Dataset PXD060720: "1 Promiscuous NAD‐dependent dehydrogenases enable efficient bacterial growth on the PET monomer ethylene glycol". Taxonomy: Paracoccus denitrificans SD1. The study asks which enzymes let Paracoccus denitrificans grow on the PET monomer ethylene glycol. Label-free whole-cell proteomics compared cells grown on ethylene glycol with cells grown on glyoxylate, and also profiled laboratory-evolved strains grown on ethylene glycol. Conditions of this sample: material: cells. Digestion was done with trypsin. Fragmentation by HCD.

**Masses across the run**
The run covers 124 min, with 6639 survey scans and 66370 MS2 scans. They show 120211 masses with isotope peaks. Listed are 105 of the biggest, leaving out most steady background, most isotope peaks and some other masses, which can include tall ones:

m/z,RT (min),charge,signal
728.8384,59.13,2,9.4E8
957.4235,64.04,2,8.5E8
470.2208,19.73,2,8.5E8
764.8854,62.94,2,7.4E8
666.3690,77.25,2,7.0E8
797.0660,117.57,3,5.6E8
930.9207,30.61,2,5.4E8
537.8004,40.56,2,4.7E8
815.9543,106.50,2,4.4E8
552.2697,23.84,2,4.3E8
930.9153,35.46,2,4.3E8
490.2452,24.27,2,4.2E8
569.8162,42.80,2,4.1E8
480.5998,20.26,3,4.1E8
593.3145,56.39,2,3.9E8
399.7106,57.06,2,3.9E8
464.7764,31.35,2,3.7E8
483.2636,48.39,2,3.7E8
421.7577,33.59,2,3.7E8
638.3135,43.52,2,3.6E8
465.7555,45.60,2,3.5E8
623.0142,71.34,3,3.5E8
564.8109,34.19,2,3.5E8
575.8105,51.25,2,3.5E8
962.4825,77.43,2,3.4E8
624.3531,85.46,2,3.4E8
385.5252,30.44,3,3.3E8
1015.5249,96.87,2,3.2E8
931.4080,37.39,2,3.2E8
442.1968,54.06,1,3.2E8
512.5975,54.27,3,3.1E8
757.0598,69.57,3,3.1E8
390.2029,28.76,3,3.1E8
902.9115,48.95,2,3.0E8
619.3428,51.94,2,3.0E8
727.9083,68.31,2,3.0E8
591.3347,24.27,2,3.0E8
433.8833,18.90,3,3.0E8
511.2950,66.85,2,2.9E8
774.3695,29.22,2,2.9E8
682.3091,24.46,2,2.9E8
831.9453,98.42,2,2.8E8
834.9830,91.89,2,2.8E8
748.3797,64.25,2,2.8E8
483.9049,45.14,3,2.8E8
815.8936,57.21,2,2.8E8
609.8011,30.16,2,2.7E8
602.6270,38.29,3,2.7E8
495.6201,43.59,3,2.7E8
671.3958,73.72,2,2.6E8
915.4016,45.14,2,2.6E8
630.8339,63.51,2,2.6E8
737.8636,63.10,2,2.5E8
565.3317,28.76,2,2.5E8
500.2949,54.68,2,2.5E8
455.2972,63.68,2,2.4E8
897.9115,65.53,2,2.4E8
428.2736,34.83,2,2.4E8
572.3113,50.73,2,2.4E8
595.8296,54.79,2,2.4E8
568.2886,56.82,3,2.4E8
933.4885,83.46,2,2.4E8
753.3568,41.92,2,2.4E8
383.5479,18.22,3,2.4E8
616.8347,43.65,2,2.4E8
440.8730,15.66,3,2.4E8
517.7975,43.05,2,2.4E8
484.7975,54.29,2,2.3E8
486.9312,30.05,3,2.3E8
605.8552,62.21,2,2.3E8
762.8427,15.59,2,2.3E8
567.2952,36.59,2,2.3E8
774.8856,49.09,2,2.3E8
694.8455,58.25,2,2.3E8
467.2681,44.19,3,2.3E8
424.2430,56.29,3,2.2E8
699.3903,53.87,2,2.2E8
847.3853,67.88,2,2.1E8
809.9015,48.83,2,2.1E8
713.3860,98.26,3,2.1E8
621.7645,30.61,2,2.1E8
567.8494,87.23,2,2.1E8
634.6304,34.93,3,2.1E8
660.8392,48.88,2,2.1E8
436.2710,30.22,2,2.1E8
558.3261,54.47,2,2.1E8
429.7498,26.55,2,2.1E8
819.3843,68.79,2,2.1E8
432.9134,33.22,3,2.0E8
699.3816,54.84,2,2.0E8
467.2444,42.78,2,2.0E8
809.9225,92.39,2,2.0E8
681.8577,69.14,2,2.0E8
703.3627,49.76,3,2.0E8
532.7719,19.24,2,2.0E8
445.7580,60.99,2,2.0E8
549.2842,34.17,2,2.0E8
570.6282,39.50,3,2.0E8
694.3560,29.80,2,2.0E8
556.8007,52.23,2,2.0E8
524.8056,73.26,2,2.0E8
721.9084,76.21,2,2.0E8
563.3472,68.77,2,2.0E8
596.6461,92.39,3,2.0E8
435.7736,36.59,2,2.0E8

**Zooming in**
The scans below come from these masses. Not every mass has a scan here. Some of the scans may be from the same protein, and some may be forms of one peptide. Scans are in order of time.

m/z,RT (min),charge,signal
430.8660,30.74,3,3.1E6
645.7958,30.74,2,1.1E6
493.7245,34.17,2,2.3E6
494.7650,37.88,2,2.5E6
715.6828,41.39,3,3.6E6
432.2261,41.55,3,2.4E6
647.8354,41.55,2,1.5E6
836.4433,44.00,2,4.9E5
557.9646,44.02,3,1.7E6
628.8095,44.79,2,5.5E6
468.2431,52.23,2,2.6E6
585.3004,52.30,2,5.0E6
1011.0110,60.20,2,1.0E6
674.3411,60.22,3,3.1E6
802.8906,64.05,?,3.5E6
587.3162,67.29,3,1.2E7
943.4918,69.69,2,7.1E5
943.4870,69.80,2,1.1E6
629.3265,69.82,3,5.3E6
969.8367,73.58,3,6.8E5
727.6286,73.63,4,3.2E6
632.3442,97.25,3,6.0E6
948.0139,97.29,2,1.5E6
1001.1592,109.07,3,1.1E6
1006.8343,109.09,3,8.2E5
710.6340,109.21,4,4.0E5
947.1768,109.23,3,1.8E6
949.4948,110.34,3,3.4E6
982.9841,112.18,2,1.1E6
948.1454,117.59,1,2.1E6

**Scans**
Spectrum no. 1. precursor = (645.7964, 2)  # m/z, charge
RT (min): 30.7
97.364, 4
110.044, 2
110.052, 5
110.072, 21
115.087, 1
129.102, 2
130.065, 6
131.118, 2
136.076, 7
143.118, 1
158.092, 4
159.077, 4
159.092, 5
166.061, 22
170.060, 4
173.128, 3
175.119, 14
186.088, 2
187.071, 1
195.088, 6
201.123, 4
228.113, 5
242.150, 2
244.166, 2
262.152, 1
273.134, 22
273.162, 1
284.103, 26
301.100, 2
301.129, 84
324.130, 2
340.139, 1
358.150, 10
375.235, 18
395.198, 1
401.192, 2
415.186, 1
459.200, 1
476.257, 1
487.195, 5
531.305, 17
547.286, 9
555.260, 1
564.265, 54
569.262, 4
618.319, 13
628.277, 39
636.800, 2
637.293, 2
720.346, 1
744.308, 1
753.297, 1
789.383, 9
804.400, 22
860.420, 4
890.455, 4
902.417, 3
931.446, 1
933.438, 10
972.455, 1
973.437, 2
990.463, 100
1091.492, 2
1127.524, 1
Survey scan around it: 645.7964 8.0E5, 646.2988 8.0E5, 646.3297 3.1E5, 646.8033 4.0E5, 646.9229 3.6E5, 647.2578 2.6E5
What each peak is: y1 +R 175.119; y2 +S 262.152; y3 +L 375.235; y5 +GD 547.286; y6 +A 618.319; y7 +W 804.400; y8 +E 933.438; y9 +G 990.463; y10 +H 1127.524; y10++ 564.265; b2 +YH 301.129; b3 +G 358.150; b4 +E 487.195; b6 +WA 744.308; y1-NH3 158.092; y9-H2O 972.455; y9-NH3 973.437; y10-H2O++ 555.260; b3-H2O 340.139; a2 273.134; a4 459.200; GE-CO internal 159.077; LS-CO internal 173.128; GE internal 187.071; HG internal 195.088; LS internal 201.123; HGE internal 324.130; immonium H 110.072; immonium Y 136.076; immonium W 159.092
Proposed peptide: YHGEWAGDLSR (confidence 99%)

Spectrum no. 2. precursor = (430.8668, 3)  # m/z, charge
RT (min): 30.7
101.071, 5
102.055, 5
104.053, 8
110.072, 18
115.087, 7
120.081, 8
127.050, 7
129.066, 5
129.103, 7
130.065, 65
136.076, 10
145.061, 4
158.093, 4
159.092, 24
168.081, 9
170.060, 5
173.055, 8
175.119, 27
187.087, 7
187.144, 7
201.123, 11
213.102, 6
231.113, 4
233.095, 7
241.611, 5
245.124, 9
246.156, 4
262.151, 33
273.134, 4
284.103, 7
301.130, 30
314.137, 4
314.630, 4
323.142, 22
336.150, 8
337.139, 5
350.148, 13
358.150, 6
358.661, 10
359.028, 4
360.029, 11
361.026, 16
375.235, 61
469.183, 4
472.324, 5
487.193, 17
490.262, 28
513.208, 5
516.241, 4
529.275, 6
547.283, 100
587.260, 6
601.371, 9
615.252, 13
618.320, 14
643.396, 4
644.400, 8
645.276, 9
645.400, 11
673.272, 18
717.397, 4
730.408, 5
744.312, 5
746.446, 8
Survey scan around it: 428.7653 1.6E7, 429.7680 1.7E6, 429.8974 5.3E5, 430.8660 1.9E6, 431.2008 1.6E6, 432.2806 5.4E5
Same neutral mass as scan 1, at another charge and at about the same time. The peaks in common include that scan's b3, b4, b6, y1, y2, y3, y5 and y6.
What each peak is: y1 +R 175.119; y2 +S 262.151; y3 +L 375.235; y4 +D 490.262; y5 +G 547.283; y6 +A 618.320; b2 +YH 301.130; b3 +G 358.150; b4 +E 487.193; b5 +W 673.272; b5++ 337.139; b6 +A 744.312; y1-NH3 158.093; y2-NH3 245.124; y5-H2O 529.275; b4-H2O 469.183; a2 273.134; a5 645.276; AG-CO internal 101.071; AG internal 129.066; GD-CO internal 145.061; GD internal 173.055; LS internal 201.123; immonium E 102.055; immonium H 110.072; immonium Y 136.076; immonium W 159.092
Proposed peptide: YHGEWAGDLSR (confidence 99%)

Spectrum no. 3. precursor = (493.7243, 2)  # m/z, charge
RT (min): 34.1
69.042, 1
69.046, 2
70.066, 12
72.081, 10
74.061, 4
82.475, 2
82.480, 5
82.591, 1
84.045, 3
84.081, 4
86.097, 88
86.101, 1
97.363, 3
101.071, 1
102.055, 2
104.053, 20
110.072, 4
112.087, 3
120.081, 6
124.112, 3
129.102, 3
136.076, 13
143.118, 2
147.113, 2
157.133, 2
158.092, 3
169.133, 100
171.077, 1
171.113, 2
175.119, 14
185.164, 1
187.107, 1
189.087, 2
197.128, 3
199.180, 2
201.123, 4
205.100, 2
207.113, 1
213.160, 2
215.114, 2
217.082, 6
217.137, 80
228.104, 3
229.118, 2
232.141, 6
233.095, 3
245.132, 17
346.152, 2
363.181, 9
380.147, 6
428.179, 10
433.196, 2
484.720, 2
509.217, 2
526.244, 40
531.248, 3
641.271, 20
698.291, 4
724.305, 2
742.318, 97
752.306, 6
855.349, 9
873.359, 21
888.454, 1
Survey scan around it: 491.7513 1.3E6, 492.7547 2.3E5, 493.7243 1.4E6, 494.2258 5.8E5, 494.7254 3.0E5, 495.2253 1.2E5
What each peak is: y1 +R 175.119; y2 +G 232.141; y3 +M 363.181; y4 +Y 526.244; y5 +D 641.271; y6 +T 742.318; y7 +M 873.359; b2 +LM 245.132; y1-NH3 158.092; y2-NH3 215.114; y3-NH3 346.152; y4-NH3 509.217; y6-H2O 724.305; y7-H2O 855.349; y7-H2O++ 428.179; a2 217.137; parent-H2O++ 484.720; TD-CO internal 189.087; MT-CO internal 205.100; TD internal 217.082; MT internal 233.095; TDY internal 380.147; immonium T 74.061; immonium L/I 86.097; immonium M 104.053; immonium R-NH3 112.087; immonium Y 136.076
Proposed peptide: LMTDYMGR (confidence 99%)

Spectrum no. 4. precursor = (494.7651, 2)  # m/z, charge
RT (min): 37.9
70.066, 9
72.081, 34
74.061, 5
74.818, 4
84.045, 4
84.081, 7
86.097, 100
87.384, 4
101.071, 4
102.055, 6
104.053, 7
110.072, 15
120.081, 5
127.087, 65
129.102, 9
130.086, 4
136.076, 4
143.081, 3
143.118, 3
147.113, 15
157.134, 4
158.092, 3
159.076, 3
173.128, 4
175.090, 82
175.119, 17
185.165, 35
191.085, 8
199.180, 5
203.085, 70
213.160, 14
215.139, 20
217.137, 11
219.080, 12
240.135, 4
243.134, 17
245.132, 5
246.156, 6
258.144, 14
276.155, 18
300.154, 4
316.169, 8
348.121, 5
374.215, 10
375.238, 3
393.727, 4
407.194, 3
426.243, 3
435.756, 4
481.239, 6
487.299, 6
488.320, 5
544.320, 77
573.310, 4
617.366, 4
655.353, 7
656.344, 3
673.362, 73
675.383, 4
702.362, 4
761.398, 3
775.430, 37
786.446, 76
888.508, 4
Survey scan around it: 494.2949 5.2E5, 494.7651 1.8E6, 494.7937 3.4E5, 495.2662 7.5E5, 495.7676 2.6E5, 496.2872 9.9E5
What each peak is: y1 +R 175.119; y2 +A 246.156; y3 +Q 374.215; y4 +L 487.299; y5 +G 544.320; y6 +E 673.362; y7 +L 786.446; y7++ 393.727; b2 +AM 203.085; b3 +L 316.169; y1-NH3 158.092; y6-H2O 655.353; a2 175.090; LE-CO internal 215.139; ML-CO internal 217.137; LE internal 243.134; ML internal 245.132; LEG internal 300.154; immonium E-H2O 84.045; immonium L/I 86.097; immonium Q 101.071; immonium E 102.055; immonium M 104.053
Proposed peptide: AMLEGLQAR (confidence 99%)

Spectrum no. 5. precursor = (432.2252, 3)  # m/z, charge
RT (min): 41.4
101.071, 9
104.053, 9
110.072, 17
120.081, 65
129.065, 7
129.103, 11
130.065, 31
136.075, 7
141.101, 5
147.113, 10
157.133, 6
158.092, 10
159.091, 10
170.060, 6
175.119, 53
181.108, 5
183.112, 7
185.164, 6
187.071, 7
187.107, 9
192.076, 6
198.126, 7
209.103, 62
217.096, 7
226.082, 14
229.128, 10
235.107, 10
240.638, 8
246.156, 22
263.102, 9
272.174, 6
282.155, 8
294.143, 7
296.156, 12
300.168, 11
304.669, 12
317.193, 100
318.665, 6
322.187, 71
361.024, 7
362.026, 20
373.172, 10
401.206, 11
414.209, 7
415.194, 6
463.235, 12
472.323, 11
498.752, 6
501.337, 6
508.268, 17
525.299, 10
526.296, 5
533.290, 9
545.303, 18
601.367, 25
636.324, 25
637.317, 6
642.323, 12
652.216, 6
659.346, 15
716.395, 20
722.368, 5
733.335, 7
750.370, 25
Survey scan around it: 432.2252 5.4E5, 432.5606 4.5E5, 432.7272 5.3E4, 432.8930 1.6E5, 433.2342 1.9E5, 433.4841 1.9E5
What each peak is: y1 +R 175.119; y2 +A 246.156; y3 +A 317.193; y5 +LD 545.303; y6 +N 659.346; b2 +AH 209.103; b3 +I 322.187; b4 +W 508.268; b5 +Q 636.324; b5++ 318.665; b6 +N 750.370; y1-NH3 158.092; y2-NH3 229.128; y3-NH3 300.168; y4-H2O 414.209; y4-NH3 415.194; y6-NH3 642.323; b6-NH3 733.335; a2 181.108; a6 722.368; DA internal 187.071; immonium Q 101.071; immonium H 110.072; immonium W 159.091
Proposed peptide: AHIWQNLDAAR (confidence 99%)

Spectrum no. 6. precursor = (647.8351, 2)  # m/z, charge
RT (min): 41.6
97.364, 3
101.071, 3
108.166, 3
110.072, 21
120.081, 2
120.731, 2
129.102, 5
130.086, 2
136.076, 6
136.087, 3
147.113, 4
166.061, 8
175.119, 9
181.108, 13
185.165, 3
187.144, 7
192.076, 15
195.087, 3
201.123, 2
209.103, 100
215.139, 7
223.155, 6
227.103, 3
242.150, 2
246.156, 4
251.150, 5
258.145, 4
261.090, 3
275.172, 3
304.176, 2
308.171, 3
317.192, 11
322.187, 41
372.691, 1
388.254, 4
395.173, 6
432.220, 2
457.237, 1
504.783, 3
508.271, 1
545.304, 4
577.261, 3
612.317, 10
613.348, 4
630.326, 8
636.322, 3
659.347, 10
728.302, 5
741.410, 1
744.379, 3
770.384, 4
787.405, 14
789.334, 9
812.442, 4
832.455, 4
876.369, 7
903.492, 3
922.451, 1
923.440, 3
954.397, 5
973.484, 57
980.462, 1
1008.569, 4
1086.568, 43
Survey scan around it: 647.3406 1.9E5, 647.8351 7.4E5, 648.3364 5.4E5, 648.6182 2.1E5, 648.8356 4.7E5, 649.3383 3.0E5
The same neutral mass as scan 5, at another charge and at about the same time. Shared peaks include that scan's b3, b4, b5, y1, y2, y3, y5 and y6.
What each peak is: y1 +R 175.119; y2 +A 246.156; y3 +A 317.192; y4 +D 432.220; y5 +L 545.304; y6 +N 659.347; y7 +Q 787.405; y8 +W 973.484; y9 +I 1086.568; y10++ +H 612.317; b2 +AH 209.103; b3 +I 322.187; b4 +W 508.271; b5 +Q 636.322; y7-NH3 770.384; b3-H2O 304.176; a2 181.108; HI-CO internal 223.155; HI internal 251.150; immonium Q 101.071; immonium H 110.072
Proposed peptide: AHIWQNLDAAR (confidence 99%)

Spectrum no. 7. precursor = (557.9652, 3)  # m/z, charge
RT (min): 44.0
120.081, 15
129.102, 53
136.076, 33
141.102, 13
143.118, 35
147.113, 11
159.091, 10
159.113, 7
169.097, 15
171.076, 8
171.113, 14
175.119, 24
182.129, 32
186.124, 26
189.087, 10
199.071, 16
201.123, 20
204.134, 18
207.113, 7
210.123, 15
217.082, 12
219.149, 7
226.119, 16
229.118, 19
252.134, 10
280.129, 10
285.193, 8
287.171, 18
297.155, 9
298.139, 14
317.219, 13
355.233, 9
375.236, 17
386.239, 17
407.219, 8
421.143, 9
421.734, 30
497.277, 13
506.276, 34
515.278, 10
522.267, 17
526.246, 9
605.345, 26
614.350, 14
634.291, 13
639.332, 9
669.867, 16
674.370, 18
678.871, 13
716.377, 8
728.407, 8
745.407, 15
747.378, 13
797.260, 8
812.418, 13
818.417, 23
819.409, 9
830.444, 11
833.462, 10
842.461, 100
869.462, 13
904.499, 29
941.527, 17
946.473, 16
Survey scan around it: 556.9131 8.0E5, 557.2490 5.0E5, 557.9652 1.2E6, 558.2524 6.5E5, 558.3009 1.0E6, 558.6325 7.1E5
What each peak is: y1 +K 147.113; y2 +G 204.134; y3 +L 317.219; y3++ 159.113; y6 +DEL 674.370; y7 +A 745.407; y8 +P 842.461; y8++ 421.734; y9 +V 941.527; y12++ +TGK 614.350; y13++ +E 678.871; y14++ +V 728.407; b2 +ES 217.082; y1-H2O 129.102; y2-H2O 186.124; y12-H2O++ 605.345; y13-H2O++ 669.867; b2-H2O 199.071; b3-H2O 298.139; b8-H2O 812.418; a2 189.087; GKV internal 285.193; TGK internal 287.171; TGKV internal 386.239; PADELL internal 639.332
Proposed peptide: ESVETGKVPADELLGK (confidence 99%)

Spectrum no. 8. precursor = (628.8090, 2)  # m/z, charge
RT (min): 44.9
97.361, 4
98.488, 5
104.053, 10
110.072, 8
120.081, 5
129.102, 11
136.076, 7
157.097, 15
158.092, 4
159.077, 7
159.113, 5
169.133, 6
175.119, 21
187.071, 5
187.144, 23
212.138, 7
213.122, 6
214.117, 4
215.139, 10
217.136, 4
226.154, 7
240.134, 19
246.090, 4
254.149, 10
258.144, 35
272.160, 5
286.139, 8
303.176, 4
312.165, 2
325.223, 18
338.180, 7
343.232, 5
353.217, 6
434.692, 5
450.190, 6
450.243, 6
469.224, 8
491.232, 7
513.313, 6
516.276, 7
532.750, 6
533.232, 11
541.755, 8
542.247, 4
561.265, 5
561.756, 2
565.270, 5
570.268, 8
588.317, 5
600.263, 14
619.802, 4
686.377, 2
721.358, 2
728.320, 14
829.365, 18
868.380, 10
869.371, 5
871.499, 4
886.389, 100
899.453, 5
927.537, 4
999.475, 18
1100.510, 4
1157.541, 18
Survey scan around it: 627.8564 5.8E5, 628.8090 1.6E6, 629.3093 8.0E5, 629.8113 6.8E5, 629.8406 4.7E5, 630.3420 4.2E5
What each peak is: y1 +R 175.119; y2 +Y 338.180; y3 +M 469.224; y4 +M 600.263; y5 +Q 728.320; y6 +T 829.365; y7 +G 886.389; y8 +L 999.475; y9 +T 1100.510; y10 +G 1157.541; b2 +VG 157.097; b3 +T 258.144; y1-NH3 158.092; y7-H2O 868.380; y7-NH3 869.371; y7-H2O++ 434.692; y8-H2O++ 491.232; y9-H2O++ 541.755; y9-NH3++ 542.247; y10-H2O++ 570.268; b3-H2O 240.134; b4-H2O 353.217; a2 129.102; parent-H2O++ 619.802; GT internal 159.077; TL-CO internal 187.144; TL internal 215.139; GTL-H2O internal 254.149; GTL internal 272.160; immonium M 104.053; immonium Y 136.076
Proposed peptide: VGTLGTQMMYR (confidence 99%)

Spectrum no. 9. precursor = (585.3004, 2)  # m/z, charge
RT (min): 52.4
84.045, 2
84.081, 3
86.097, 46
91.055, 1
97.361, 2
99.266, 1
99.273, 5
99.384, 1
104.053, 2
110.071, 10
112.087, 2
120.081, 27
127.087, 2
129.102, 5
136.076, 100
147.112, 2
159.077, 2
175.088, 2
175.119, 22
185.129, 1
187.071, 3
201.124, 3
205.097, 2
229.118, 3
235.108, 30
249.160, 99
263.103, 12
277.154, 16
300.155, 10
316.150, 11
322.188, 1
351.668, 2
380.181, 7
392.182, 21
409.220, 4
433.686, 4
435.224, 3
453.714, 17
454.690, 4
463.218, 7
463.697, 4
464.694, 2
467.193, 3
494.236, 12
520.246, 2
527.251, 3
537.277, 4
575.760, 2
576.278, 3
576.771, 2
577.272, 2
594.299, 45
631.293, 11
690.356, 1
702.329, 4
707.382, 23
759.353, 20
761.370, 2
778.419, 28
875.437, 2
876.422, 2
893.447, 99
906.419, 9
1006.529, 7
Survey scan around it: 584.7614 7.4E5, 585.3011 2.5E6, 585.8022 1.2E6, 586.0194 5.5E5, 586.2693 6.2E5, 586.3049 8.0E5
What each peak is: y1 +R 175.119; y2 +F 322.188; y3 +S 409.220; y4 +Q 537.277; y5 +G 594.299; y6 +L 707.382; y7 +A 778.419; y8 +D 893.447; y9 +I 1006.529; b2 +YI 277.154; b3 +D 392.182; b4 +A 463.218; y4-NH3 520.246; y5-NH3 577.272; y6-NH3 690.356; y8-H2O 875.437; y8-NH3 876.422; a2 249.160; a4 435.224; DA-CO internal 159.077; AL internal 185.129; DA internal 187.071; ID-CO internal 201.124; ID internal 229.118; SF internal 235.108; IDA internal 300.155; immonium Q-NH3 84.045; immonium L/I 86.097; immonium R-NH3 112.087; immonium F 120.081; immonium Y 136.076
Proposed peptide: YIDALGQSFR (confidence 99%)

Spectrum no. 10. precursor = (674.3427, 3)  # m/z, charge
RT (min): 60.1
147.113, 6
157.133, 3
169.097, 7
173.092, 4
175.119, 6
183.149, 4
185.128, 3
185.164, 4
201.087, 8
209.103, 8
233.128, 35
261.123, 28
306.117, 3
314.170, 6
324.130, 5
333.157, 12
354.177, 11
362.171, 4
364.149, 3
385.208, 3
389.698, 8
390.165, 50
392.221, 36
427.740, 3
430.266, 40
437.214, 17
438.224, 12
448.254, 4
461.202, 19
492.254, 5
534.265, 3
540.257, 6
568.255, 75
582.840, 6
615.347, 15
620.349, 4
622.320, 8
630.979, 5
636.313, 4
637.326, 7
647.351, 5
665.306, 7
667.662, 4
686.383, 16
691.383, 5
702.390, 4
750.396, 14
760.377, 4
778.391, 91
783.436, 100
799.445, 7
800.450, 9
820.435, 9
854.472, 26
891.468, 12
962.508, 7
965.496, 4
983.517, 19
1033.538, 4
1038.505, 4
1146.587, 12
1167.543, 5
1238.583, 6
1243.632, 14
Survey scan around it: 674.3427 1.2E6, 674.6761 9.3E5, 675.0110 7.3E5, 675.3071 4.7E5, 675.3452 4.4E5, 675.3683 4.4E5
What each peak is: y1 +K 147.113; y4 +PSV 430.266; y6 +GQ 615.347; y7 +A 686.383; y8 +P 783.436; y8++ 392.221; y9 +A 854.472; y9++ 427.740; y10 +E 983.517; y11 +Y 1146.587; y12 +P 1243.632; y12++ 622.320; b2 +HA 209.103; b3 +D 324.130; b4 +L 437.214; b5 +M 568.255; b6 +P 665.306; b6++ 333.157; b7 +L 778.391; b7++ 389.698; b8++ +P 438.224; b9 +Y 1038.505; b10 +E 1167.543; b11 +A 1238.583; y10-H2O 965.496; b3-H2O 306.117; b7-H2O 760.377; a5 540.257; a7 750.396; AP internal 169.097; EA-CO internal 173.092; EA internal 201.087; PY-CO internal 233.128; PY internal 261.123; PAGQ internal 354.177; YEA internal 364.149; PYE internal 390.165; PYEA internal 461.202
Proposed peptide: HADLMPLPYEAPAGQPSVK (confidence 99%)

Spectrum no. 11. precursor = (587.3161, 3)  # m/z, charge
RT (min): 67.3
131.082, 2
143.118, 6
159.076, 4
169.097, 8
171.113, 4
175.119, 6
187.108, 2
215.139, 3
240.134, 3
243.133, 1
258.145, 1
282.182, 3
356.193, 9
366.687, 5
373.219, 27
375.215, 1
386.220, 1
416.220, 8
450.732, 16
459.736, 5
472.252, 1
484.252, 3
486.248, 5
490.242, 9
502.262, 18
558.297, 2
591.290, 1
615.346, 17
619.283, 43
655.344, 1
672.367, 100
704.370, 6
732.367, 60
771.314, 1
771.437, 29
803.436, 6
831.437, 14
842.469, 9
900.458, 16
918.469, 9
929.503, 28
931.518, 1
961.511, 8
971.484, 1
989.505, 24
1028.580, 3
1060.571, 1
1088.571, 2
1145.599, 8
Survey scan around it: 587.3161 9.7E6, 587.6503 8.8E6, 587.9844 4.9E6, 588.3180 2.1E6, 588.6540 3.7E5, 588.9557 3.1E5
What each peak is: none made
Proposed peptide: unidentified

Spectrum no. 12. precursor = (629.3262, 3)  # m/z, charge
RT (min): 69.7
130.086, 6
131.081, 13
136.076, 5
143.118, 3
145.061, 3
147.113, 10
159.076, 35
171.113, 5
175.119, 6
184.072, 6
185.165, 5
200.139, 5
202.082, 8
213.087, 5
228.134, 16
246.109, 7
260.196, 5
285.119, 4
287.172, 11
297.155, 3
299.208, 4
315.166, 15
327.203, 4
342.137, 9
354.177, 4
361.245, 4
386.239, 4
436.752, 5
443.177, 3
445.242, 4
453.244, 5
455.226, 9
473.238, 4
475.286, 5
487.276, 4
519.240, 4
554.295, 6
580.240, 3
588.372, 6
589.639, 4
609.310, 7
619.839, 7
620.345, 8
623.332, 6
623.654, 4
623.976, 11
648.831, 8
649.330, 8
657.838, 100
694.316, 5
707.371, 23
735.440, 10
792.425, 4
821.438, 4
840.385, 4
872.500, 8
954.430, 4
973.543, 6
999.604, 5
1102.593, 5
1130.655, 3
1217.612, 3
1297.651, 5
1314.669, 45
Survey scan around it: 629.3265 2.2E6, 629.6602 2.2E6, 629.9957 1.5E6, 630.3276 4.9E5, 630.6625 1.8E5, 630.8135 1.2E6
What each peak is: y1 +K 147.113; y2 +L 260.196; y3 +T 361.245; y4 +N 475.286; y5 +L 588.372; y6 +F 735.440; y7 +H 872.500; y7++ 436.752; y8 +T 973.543; y8++ 487.276; y9 +E 1102.593; y10 +D 1217.612; y10++ 609.310; y11 +P 1314.669; y11++ 657.838; y12++ +V 707.371; y14++ +GL 792.425; b2 +TG 159.076; b3 +S 246.109; b6 +GGL 473.238; y1-NH3 130.086; y11-NH3 1297.651; y11-H2O++ 648.831; y11-NH3++ 649.330; b4-H2O 285.119; b5-H2O 342.137; b6-H2O 455.226; b7-H2O 554.295; a2 131.081; a6 445.242; parent-NH3+++ 623.654; GL-CO internal 143.118; GS internal 145.061; GL internal 171.113; GSG-H2O internal 184.072; LN-CO internal 200.139; GSG internal 202.082; PD internal 213.087; LN internal 228.134; SGGL internal 315.166; GGLV internal 327.203; PDET internal 443.177; PDETH internal 580.240
Proposed peptide: TGSGGLVPDETHFLNTLK (confidence 99%)

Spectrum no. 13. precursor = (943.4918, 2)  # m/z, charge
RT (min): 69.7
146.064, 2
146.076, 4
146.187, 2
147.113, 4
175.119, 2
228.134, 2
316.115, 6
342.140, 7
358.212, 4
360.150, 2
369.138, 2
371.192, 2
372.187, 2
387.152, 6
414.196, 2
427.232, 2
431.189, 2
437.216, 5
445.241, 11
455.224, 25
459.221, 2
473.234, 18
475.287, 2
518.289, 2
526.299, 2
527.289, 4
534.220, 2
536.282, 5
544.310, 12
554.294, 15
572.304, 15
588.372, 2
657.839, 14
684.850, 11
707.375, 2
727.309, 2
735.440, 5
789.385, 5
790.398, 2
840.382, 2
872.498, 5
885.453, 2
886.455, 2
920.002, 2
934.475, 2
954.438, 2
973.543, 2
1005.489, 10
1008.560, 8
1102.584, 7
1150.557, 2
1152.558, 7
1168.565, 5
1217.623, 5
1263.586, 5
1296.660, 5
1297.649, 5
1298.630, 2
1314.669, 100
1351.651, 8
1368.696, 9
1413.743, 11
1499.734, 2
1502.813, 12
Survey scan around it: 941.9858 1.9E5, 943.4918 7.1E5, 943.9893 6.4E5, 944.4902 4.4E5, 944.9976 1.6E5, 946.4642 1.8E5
The same neutral mass as scan 12, in a different charge state and at about the same time. Recurring here: scan 12's y6, y7, y8, y9, y10, y11, y11++ and y12++.
What each peak is: y1 +K 147.113; y4 +NTL 475.287; y5 +L 588.372; y6 +F 735.440; y7 +H 872.498; y8 +T 973.543; y9 +E 1102.584; y10 +D 1217.623; y11 +P 1314.669; y11++ 657.839; y12 +V 1413.743; y12++ 707.375; b5 360.150; b6 +L 473.234; b7 +V 572.304; y11-H2O 1296.660; y11-NH3 1297.649; b5-H2O 342.140; b6-H2O 455.224; b7-H2O 554.294; a6 445.241; a7 544.310; parent-H2O++ 934.475; LN internal 228.134; PDETHF internal 727.309
Proposed peptide: TGSGGLVPDETHFLNTLK (confidence 90%)

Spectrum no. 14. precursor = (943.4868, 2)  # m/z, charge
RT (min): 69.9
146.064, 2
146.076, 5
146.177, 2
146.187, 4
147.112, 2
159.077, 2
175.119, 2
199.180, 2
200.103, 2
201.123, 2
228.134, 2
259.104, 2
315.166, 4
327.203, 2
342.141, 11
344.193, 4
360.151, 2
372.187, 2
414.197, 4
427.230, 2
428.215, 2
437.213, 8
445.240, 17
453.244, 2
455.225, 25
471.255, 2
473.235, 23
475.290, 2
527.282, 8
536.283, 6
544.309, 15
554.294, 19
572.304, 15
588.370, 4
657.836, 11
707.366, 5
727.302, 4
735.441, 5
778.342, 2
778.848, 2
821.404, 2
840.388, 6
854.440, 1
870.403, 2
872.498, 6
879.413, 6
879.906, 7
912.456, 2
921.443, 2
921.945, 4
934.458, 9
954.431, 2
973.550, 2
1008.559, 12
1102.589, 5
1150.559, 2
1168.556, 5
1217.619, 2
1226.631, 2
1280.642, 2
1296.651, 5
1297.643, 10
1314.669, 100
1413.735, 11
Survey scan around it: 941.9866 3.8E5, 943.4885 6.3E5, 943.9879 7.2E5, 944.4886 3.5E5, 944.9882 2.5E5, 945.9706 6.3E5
Same neutral mass as scan 12, at another charge and at about the same time. The peaks in common include scan 12's y6, y7, y8, y9, y10, y11, y11++ and y12++.
What each peak is: y1 +K 147.112; y4 +NTL 475.290; y5 +L 588.370; y6 +F 735.441; y7 +H 872.498; y8 +T 973.550; y9 +E 1102.589; y10 +D 1217.619; y11 +P 1314.669; y11++ 657.836; y12 +V 1413.735; y12++ 707.366; b2 +TG 159.077; b5 +SGG 360.151; b6 +L 473.235; b7 +V 572.304; y11-H2O 1296.651; y11-NH3 1297.643; b5-H2O 342.141; b6-H2O 455.225; b7-H2O 554.294; a6 445.240; a7 544.309; LN internal 228.134; GSGG internal 259.104; SGGL internal 315.166; GGLV internal 327.203; PDETHF internal 727.302
Proposed peptide: TGSGGLVPDETHFLNTLK (confidence 99%)

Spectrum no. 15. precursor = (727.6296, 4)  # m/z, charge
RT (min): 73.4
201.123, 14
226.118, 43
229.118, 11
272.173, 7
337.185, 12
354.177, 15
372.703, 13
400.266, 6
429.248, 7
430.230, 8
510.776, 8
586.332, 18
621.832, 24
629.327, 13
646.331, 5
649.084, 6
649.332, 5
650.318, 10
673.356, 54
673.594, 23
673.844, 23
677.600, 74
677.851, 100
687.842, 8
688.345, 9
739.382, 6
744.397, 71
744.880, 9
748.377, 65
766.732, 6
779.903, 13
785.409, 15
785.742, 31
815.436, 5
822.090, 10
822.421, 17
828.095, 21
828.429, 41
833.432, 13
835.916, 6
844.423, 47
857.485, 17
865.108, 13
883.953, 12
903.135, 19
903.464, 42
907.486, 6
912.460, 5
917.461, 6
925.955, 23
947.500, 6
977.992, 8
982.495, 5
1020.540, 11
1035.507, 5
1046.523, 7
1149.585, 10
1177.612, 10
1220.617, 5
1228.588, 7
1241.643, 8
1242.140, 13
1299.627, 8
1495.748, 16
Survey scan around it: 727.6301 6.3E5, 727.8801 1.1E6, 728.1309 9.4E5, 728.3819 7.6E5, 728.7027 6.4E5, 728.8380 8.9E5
What each peak is: y2 +PR 272.173; y3 +K 400.266; y5 +GE 586.332; y6 +S 673.356; y6++ 337.185; y7 +A 744.397; y7++ 372.703; y8 +L 857.485; y8++ 429.248; y9 +Y 1020.540; y9++ 510.776; y10 +E 1149.585; y15++ 844.423; y22++ 1177.612; y22+++ 785.409; y23++ +Q 1241.643; y23+++ 828.095; y25+++ +PQ 903.135; y25++++ 677.600; b2 +SI 201.123; b9 822.421; b12 +IER 1220.617; y17-H2O++ 977.992; b7-H2O 650.318; b11-H2O 1046.523; b16-NH3++ 835.916; PQQ internal 354.177; y25++++ iso1 677.851; y22+++ iso1 785.742; y23+++ iso1 828.429; y25+++ iso1 903.464; y23++ iso1 1242.140
Proposed peptide: SIPQQGGGPIERPEQLAEYLASGEKPR (confidence 99%)
Another precursor seems to contribute: IDSTTGLPVAGSGHMIWIGDR, charge 3, m/z 728.37; its peaks: b2 229.118; y5 646.331; y11 1228.588; y12 1299.627; y14 1495.748

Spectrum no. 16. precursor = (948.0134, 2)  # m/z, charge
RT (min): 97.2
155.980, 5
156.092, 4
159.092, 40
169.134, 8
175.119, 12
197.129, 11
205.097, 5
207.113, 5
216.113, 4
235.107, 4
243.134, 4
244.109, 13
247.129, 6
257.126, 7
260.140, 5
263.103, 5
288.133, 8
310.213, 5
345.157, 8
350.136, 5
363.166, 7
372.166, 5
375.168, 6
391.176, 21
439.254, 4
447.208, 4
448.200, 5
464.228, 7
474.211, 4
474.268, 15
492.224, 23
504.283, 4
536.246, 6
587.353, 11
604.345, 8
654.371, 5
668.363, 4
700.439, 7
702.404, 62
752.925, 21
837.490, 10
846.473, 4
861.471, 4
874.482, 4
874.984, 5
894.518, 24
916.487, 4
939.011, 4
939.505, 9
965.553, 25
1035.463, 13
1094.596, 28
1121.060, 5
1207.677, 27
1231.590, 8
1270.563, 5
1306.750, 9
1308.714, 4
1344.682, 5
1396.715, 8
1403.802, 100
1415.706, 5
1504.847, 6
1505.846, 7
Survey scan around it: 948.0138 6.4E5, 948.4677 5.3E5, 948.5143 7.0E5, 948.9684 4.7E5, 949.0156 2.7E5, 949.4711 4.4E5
What each peak is: y1 +R 175.119; y4 +GLE 474.268; y5 +I 587.353; y6 +I 700.439; y7 +H 837.490; y8 +G 894.518; y9 +A 965.553; y10 +E 1094.596; y11 +L 1207.677; y11++ 604.345; y12 +V 1306.750; y13 +P 1403.802; y13++ 702.404; y14 +T 1504.847; y14++ 752.925; y16++ +GW 874.482; b2 +FG 205.097; b3 +W 391.176; b4 +T 492.224; y8-NH3++ 439.254; b4-H2O 474.211; a4 464.228; parent-H2O++ 939.011; parent-NH3++ 939.505; PV-CO internal 169.134; PV internal 197.129; LE internal 243.134; WT-CO internal 260.140; WT internal 288.133; PVL internal 310.213; GWT internal 345.157; immonium W 159.092; y16++ iso1 874.984; y14 iso1 1505.846
Proposed peptide: FGWTPVLEAGHIIGLER (confidence 99%)
Another precursor seems to contribute: GWQQPSDHVPVLASFDL, charge 2, m/z 948.47; its peaks: b2 244.109; y2 247.129; b3 372.166; y8 861.471; b9 1035.463; b11 1231.590; y13 1396.715; b13 1415.706

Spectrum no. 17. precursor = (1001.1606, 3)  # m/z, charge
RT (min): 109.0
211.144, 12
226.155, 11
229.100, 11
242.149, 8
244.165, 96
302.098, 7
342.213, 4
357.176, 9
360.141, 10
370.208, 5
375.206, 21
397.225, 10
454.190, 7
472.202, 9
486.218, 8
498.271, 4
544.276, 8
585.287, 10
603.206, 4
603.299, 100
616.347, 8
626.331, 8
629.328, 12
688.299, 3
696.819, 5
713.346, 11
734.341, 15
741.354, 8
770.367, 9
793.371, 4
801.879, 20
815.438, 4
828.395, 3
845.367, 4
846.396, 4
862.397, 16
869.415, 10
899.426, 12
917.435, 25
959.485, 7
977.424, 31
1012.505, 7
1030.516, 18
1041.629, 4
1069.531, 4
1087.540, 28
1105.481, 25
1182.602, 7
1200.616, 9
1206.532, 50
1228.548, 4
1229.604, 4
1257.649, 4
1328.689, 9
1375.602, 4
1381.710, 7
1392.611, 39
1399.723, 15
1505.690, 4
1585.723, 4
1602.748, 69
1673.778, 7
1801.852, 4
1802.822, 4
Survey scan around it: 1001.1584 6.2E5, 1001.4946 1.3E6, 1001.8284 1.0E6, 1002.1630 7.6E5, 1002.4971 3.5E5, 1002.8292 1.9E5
What each peak is: y2 +PK 244.165; y3 +M 375.206; y5 +PM 603.299; y6 +M 734.341; y7 +Q 862.397; y8 +D 977.424; y9 +Q 1105.481; y10 +T 1206.532; y11 +W 1392.611; y12 +I 1505.690; y13 +P 1602.748; y13++ 801.879; y14 +A 1673.778; y16 +GA 1801.852; b3 +AVA 242.149; b4 +D 357.176; b5 +D 472.202; b6 +L 585.287; b8 +GA 713.346; b9 +G 770.367; b10 +F 917.435; b11 +I 1030.516; b12 +G 1087.540; b13 +L 1200.616; b14 +G 1257.649; b15 +A 1328.689; b16 +A 1399.723; y2-H2O 226.155; y7-NH3 845.367; y11-NH3++ 688.299; y13-NH3 1585.723; y13-NH3++ 793.371; y14-H2O++ 828.395; b5-H2O 454.190; b10-H2O 899.426; b11-H2O 1012.505; b12-H2O 1069.531; b16-H2O 1381.710; PI internal 211.144; MP internal 229.100; ADD internal 302.098; MPM internal 360.141; PIW internal 397.225; PIWT internal 498.271; PIWTQ internal 626.331; PIWTQD internal 741.354
Proposed peptide: AVADDLGAGFIGLGAAPIWTQDQMPMMPK (confidence 99%)

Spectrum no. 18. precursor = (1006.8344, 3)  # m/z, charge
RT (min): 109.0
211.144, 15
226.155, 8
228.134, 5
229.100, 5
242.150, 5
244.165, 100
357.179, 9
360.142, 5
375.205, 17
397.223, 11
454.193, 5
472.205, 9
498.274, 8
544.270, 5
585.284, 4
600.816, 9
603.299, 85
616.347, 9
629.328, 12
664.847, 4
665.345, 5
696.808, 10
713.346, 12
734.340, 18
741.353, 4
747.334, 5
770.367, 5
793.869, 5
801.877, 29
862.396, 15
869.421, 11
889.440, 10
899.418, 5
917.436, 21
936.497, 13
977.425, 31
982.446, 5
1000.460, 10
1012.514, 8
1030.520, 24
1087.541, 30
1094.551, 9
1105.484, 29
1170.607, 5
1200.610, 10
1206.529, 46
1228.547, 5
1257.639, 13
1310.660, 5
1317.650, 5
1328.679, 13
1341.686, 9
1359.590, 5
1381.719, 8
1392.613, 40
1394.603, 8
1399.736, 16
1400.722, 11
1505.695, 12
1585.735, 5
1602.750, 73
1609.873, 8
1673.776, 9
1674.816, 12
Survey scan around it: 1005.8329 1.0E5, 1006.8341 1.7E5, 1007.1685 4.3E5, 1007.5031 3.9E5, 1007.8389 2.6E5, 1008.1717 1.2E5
What each peak is: y2 +PK 244.165; y3 +M 375.205; y5 +PM 603.299; y6 +M 734.340; y7 +Q 862.396; y8 +D 977.425; y9 +Q 1105.484; y10 +T 1206.529; y11 +W 1392.613; y11++ 696.808; y12 +I 1505.695; b3 +AVA 242.150; b4 +D 357.179; b5 +D 472.205; b6 +L 585.284; b8 +GA 713.346; b9 +G 770.367; b10 +F 917.436; b11 +I 1030.520; b12 +G 1087.541; b14 +LG 1257.639; b15 +A 1328.679; y2-H2O 226.155; b5-H2O 454.193; b10-H2O 899.418; b11-H2O 1012.514; b16-H2O 1381.719; a10 889.440; GLG internal 228.134; MP internal 229.100; MPM internal 360.142
Proposed peptide: AVADDLGAGFIGLGAAP[Oxidation]IWTQDQMPMMPK isolated at M+1 (confidence 90%)

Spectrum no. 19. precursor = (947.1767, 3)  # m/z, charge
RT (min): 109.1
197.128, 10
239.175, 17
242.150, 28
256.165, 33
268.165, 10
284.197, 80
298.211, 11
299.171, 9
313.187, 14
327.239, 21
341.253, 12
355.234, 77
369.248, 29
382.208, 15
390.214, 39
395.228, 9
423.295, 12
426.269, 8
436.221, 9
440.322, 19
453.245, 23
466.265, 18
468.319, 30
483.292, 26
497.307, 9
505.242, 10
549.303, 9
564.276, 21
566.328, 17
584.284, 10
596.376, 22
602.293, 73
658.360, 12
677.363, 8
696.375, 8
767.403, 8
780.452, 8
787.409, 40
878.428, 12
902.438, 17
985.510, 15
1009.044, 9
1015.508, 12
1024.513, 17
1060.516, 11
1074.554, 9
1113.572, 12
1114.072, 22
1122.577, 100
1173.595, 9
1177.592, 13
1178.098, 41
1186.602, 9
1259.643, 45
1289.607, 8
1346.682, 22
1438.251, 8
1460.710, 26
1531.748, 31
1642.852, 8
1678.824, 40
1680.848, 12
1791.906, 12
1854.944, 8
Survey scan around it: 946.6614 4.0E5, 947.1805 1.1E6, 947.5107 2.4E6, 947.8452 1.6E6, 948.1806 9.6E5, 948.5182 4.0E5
What each peak is: y3 +GWK 390.214; y4 +N[Deamidated] 505.242; y5 +P 602.293; y7 +GK 787.409; y8 +D 902.438; y11 +PFL 1259.643; y12 +S 1346.682; y13 +N 1460.710; y14 +A 1531.748; y15 +F 1678.824; y16 +L 1791.906; y19++ +ANA 1024.513; y21++ +PV 1122.577; y22++ +Q 1186.602; b3 +VAL 284.197; b4 +A 355.234; b5 +L 468.319; b6 +Q 596.376; y21-H2O++ 1113.572; y21-NH3++ 1114.072; y22-H2O++ 1177.592; y22-NH3++ 1178.098; a4 327.239; a5 440.322; PV internal 197.128; LQ internal 242.150; ALA internal 256.165; PVA internal 268.165; LAL internal 298.211; NAL internal 299.171; ALQ internal 313.187; ALAL internal 369.248; PVAN internal 382.208; LALQ internal 426.269; PVANA internal 453.245; PVANAL internal 566.328; PFLDGK internal 658.360
Proposed peptide: VALALQPVANALFANSPFLDGKPN[Deamidated]GWK (confidence 99%)

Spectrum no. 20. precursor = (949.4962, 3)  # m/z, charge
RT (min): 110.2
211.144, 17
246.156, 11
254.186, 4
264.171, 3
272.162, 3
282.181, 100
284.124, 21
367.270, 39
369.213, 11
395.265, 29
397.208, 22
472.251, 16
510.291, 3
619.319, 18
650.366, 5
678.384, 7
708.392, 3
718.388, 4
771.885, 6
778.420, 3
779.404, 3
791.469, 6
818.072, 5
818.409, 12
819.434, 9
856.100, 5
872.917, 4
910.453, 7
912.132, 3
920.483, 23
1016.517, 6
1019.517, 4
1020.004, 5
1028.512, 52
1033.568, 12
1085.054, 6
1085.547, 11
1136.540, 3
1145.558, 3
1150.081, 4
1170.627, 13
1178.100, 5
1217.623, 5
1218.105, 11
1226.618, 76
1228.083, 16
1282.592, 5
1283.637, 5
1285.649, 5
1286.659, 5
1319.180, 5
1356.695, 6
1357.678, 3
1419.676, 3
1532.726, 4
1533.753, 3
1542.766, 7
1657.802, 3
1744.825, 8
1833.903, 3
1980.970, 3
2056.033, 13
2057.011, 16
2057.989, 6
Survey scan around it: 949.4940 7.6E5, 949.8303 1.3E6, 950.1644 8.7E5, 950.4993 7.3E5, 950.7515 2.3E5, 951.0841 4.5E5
What each peak is: y2 +AR 246.156; y4 +PE 472.251; y5 +F 619.319; y6 +V 718.388; y7 +T 819.434; y8 +T 920.483; y9 +L 1033.568; y10 +H 1170.627; y11 +D 1285.649; y12 +A 1356.695; y13 +W 1542.766; y13++ 771.885; y14 +D 1657.802; y15 +S 1744.825; y15++ 872.917; y18 +PTL 2056.033; y18++ 1028.512; y19++ +I 1085.054; y22++ +PGE 1226.618; b2 +LP 211.144; b3 +A 282.181; b4 +L 395.265; b7 +PGE 678.384; b8 +I 791.469; y18-H2O++ 1019.517; y18-NH3++ 1020.004; y22-NH3++ 1218.105; b3-H2O 264.171; a3 254.186; a4 367.270; PGE internal 284.124; LPGE internal 397.208; y19++ iso1 1085.547; y11 iso1 1286.659
Proposed peptide: LPALPGEIPTLSDWADHLTTVFPEAR (confidence 99%)

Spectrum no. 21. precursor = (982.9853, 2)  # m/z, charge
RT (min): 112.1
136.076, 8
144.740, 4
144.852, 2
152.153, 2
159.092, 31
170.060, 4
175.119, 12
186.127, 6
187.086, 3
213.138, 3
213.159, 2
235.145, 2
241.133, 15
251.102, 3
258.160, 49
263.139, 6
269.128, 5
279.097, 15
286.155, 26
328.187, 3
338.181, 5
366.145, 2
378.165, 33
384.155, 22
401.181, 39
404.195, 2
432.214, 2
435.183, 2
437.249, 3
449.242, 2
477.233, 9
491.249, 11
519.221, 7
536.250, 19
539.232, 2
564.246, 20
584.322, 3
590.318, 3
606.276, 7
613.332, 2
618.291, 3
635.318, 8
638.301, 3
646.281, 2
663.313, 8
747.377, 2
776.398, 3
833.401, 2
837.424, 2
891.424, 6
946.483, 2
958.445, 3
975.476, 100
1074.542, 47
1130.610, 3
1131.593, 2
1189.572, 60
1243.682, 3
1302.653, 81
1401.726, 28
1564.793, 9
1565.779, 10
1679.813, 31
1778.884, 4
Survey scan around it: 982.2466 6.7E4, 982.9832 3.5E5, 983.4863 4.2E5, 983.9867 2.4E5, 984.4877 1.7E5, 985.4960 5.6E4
What each peak is: y1 +R 175.119; y2 +Y 338.181; y3 +V 437.249; y4 +F 584.322; y5 +Y 747.377; y7 +PM 975.476; y8 +V 1074.542; y9 +D 1189.572; y10 +L 1302.653; y11 +V 1401.726; y12 +Y 1564.793; y13 +D 1679.813; y14 +V 1778.884; b2 +WV 286.155; b3 +D 401.181; b4 +Y 564.246; b5 +V 663.313; b6 +L 776.398; b7 +D 891.424; y7-NH3 958.445; a2 258.160; a4 536.250; a5 635.318; VL internal 213.159; YV-CO internal 235.145; DY-CO internal 251.102; YV internal 263.139; DY internal 279.097; VLD internal 328.187; VDY internal 378.165; VDYV internal 477.233; DYVL internal 491.249; PMYF internal 539.232; PMYFV internal 638.301; immonium Y 136.076; immonium W 159.092
Proposed peptide: WVDYVLDVPMYFVYR (confidence 99%)
Another precursor seems to contribute: TSFAEGELALLDLLDSDR, charge 2, m/z 982.99; its peaks: y7 833.401; y8 946.483; y10 1130.610; y11 1243.682

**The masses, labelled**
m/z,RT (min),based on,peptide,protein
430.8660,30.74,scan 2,YHGEWAGDLSR,Glutamate--cysteine ligase (A1B5Y5)
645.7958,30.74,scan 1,YHGEWAGDLSR,Glutamate--cysteine ligase (A1B5Y5)
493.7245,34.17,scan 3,LMTDYMGR,Glutamate--cysteine ligase (A1B5Y5)
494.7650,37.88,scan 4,AMLEGLQAR,Glutamate--cysteine ligase (A1B5Y5)
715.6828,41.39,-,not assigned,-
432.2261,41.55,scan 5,AHIWQNLDAAR,Glutamate--cysteine ligase (A1B5Y5)
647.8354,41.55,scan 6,AHIWQNLDAAR,Glutamate--cysteine ligase (A1B5Y5)
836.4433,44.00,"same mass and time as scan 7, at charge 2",ESVETGKVPADELLGK,Glutamate--cysteine ligase (A1B5Y5)
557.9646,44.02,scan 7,ESVETGKVPADELLGK,Glutamate--cysteine ligase (A1B5Y5)
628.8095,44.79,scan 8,VGTLGTQMMYR,Glutamate--cysteine ligase (A1B5Y5)
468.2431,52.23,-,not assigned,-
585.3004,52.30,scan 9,YIDALGQSFR,Glutamate--cysteine ligase (A1B5Y5)
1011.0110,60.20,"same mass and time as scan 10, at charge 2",HADLMPLPYEAPAGQPSVK,Glutamate--cysteine ligase (A1B5Y5)
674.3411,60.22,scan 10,HADLMPLPYEAPAGQPSVK,Glutamate--cysteine ligase (A1B5Y5)
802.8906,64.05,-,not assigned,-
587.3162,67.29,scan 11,not assigned,-
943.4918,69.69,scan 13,TGSGGLVPDETHFLNTLK,Glutamate--cysteine ligase (A1B5Y5)
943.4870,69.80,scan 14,TGSGGLVPDETHFLNTLK,Glutamate--cysteine ligase (A1B5Y5)
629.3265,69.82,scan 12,TGSGGLVPDETHFLNTLK,Glutamate--cysteine ligase (A1B5Y5)
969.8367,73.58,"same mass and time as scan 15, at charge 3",SIPQQGGGPIERPEQLAEYLASGEKPR,Glutamate--cysteine ligase (A1B5Y5)
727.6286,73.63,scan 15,SIPQQGGGPIERPEQLAEYLASGEKPR,Glutamate--cysteine ligase (A1B5Y5)
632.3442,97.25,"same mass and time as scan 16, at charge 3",FGWTPVLEAGHIIGLER,Glutamate--cysteine ligase (A1B5Y5)
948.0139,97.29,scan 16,FGWTPVLEAGHIIGLER,Glutamate--cysteine ligase (A1B5Y5)
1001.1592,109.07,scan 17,AVADDLGAGFIGLGAAPIWTQDQMPMMPK,Glutamate--cysteine ligase (A1B5Y5)
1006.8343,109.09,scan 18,AVADDLGAGFIGLGAAP[Oxidation]IWTQDQMPMMPK isolated at M+1,Glutamate--cysteine ligase (A1B5Y5)
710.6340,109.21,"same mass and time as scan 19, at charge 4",VALALQPVANALFANSPFLDGKPN[Deamidated]GWK,Glutamate--cysteine ligase (A1B5Y5)
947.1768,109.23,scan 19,VALALQPVANALFANSPFLDGKPN[Deamidated]GWK,Glutamate--cysteine ligase (A1B5Y5)
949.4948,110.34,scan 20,LPALPGEIPTLSDWADHLTTVFPEAR,Glutamate--cysteine ligase (A1B5Y5)
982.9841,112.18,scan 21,WVDYVLDVPMYFVYR,Glutamate--cysteine ligase (A1B5Y5)
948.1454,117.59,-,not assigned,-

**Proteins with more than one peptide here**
- Scans 1, 2, 3, 4, 5, 6, 7, 8, 9, 10, 12, 13, 14, 15, 16, 17, 18, 19, 20 and 21: 15 peptides of Glutamate--cysteine ligase (Pden_2845, A1B5Y5). These scans cover residues 2-28, 44-88, 127-155, 160-178, 200-226, 230-240, 257-271, 275-284, 291-316 and 408-452 of its 459 residues.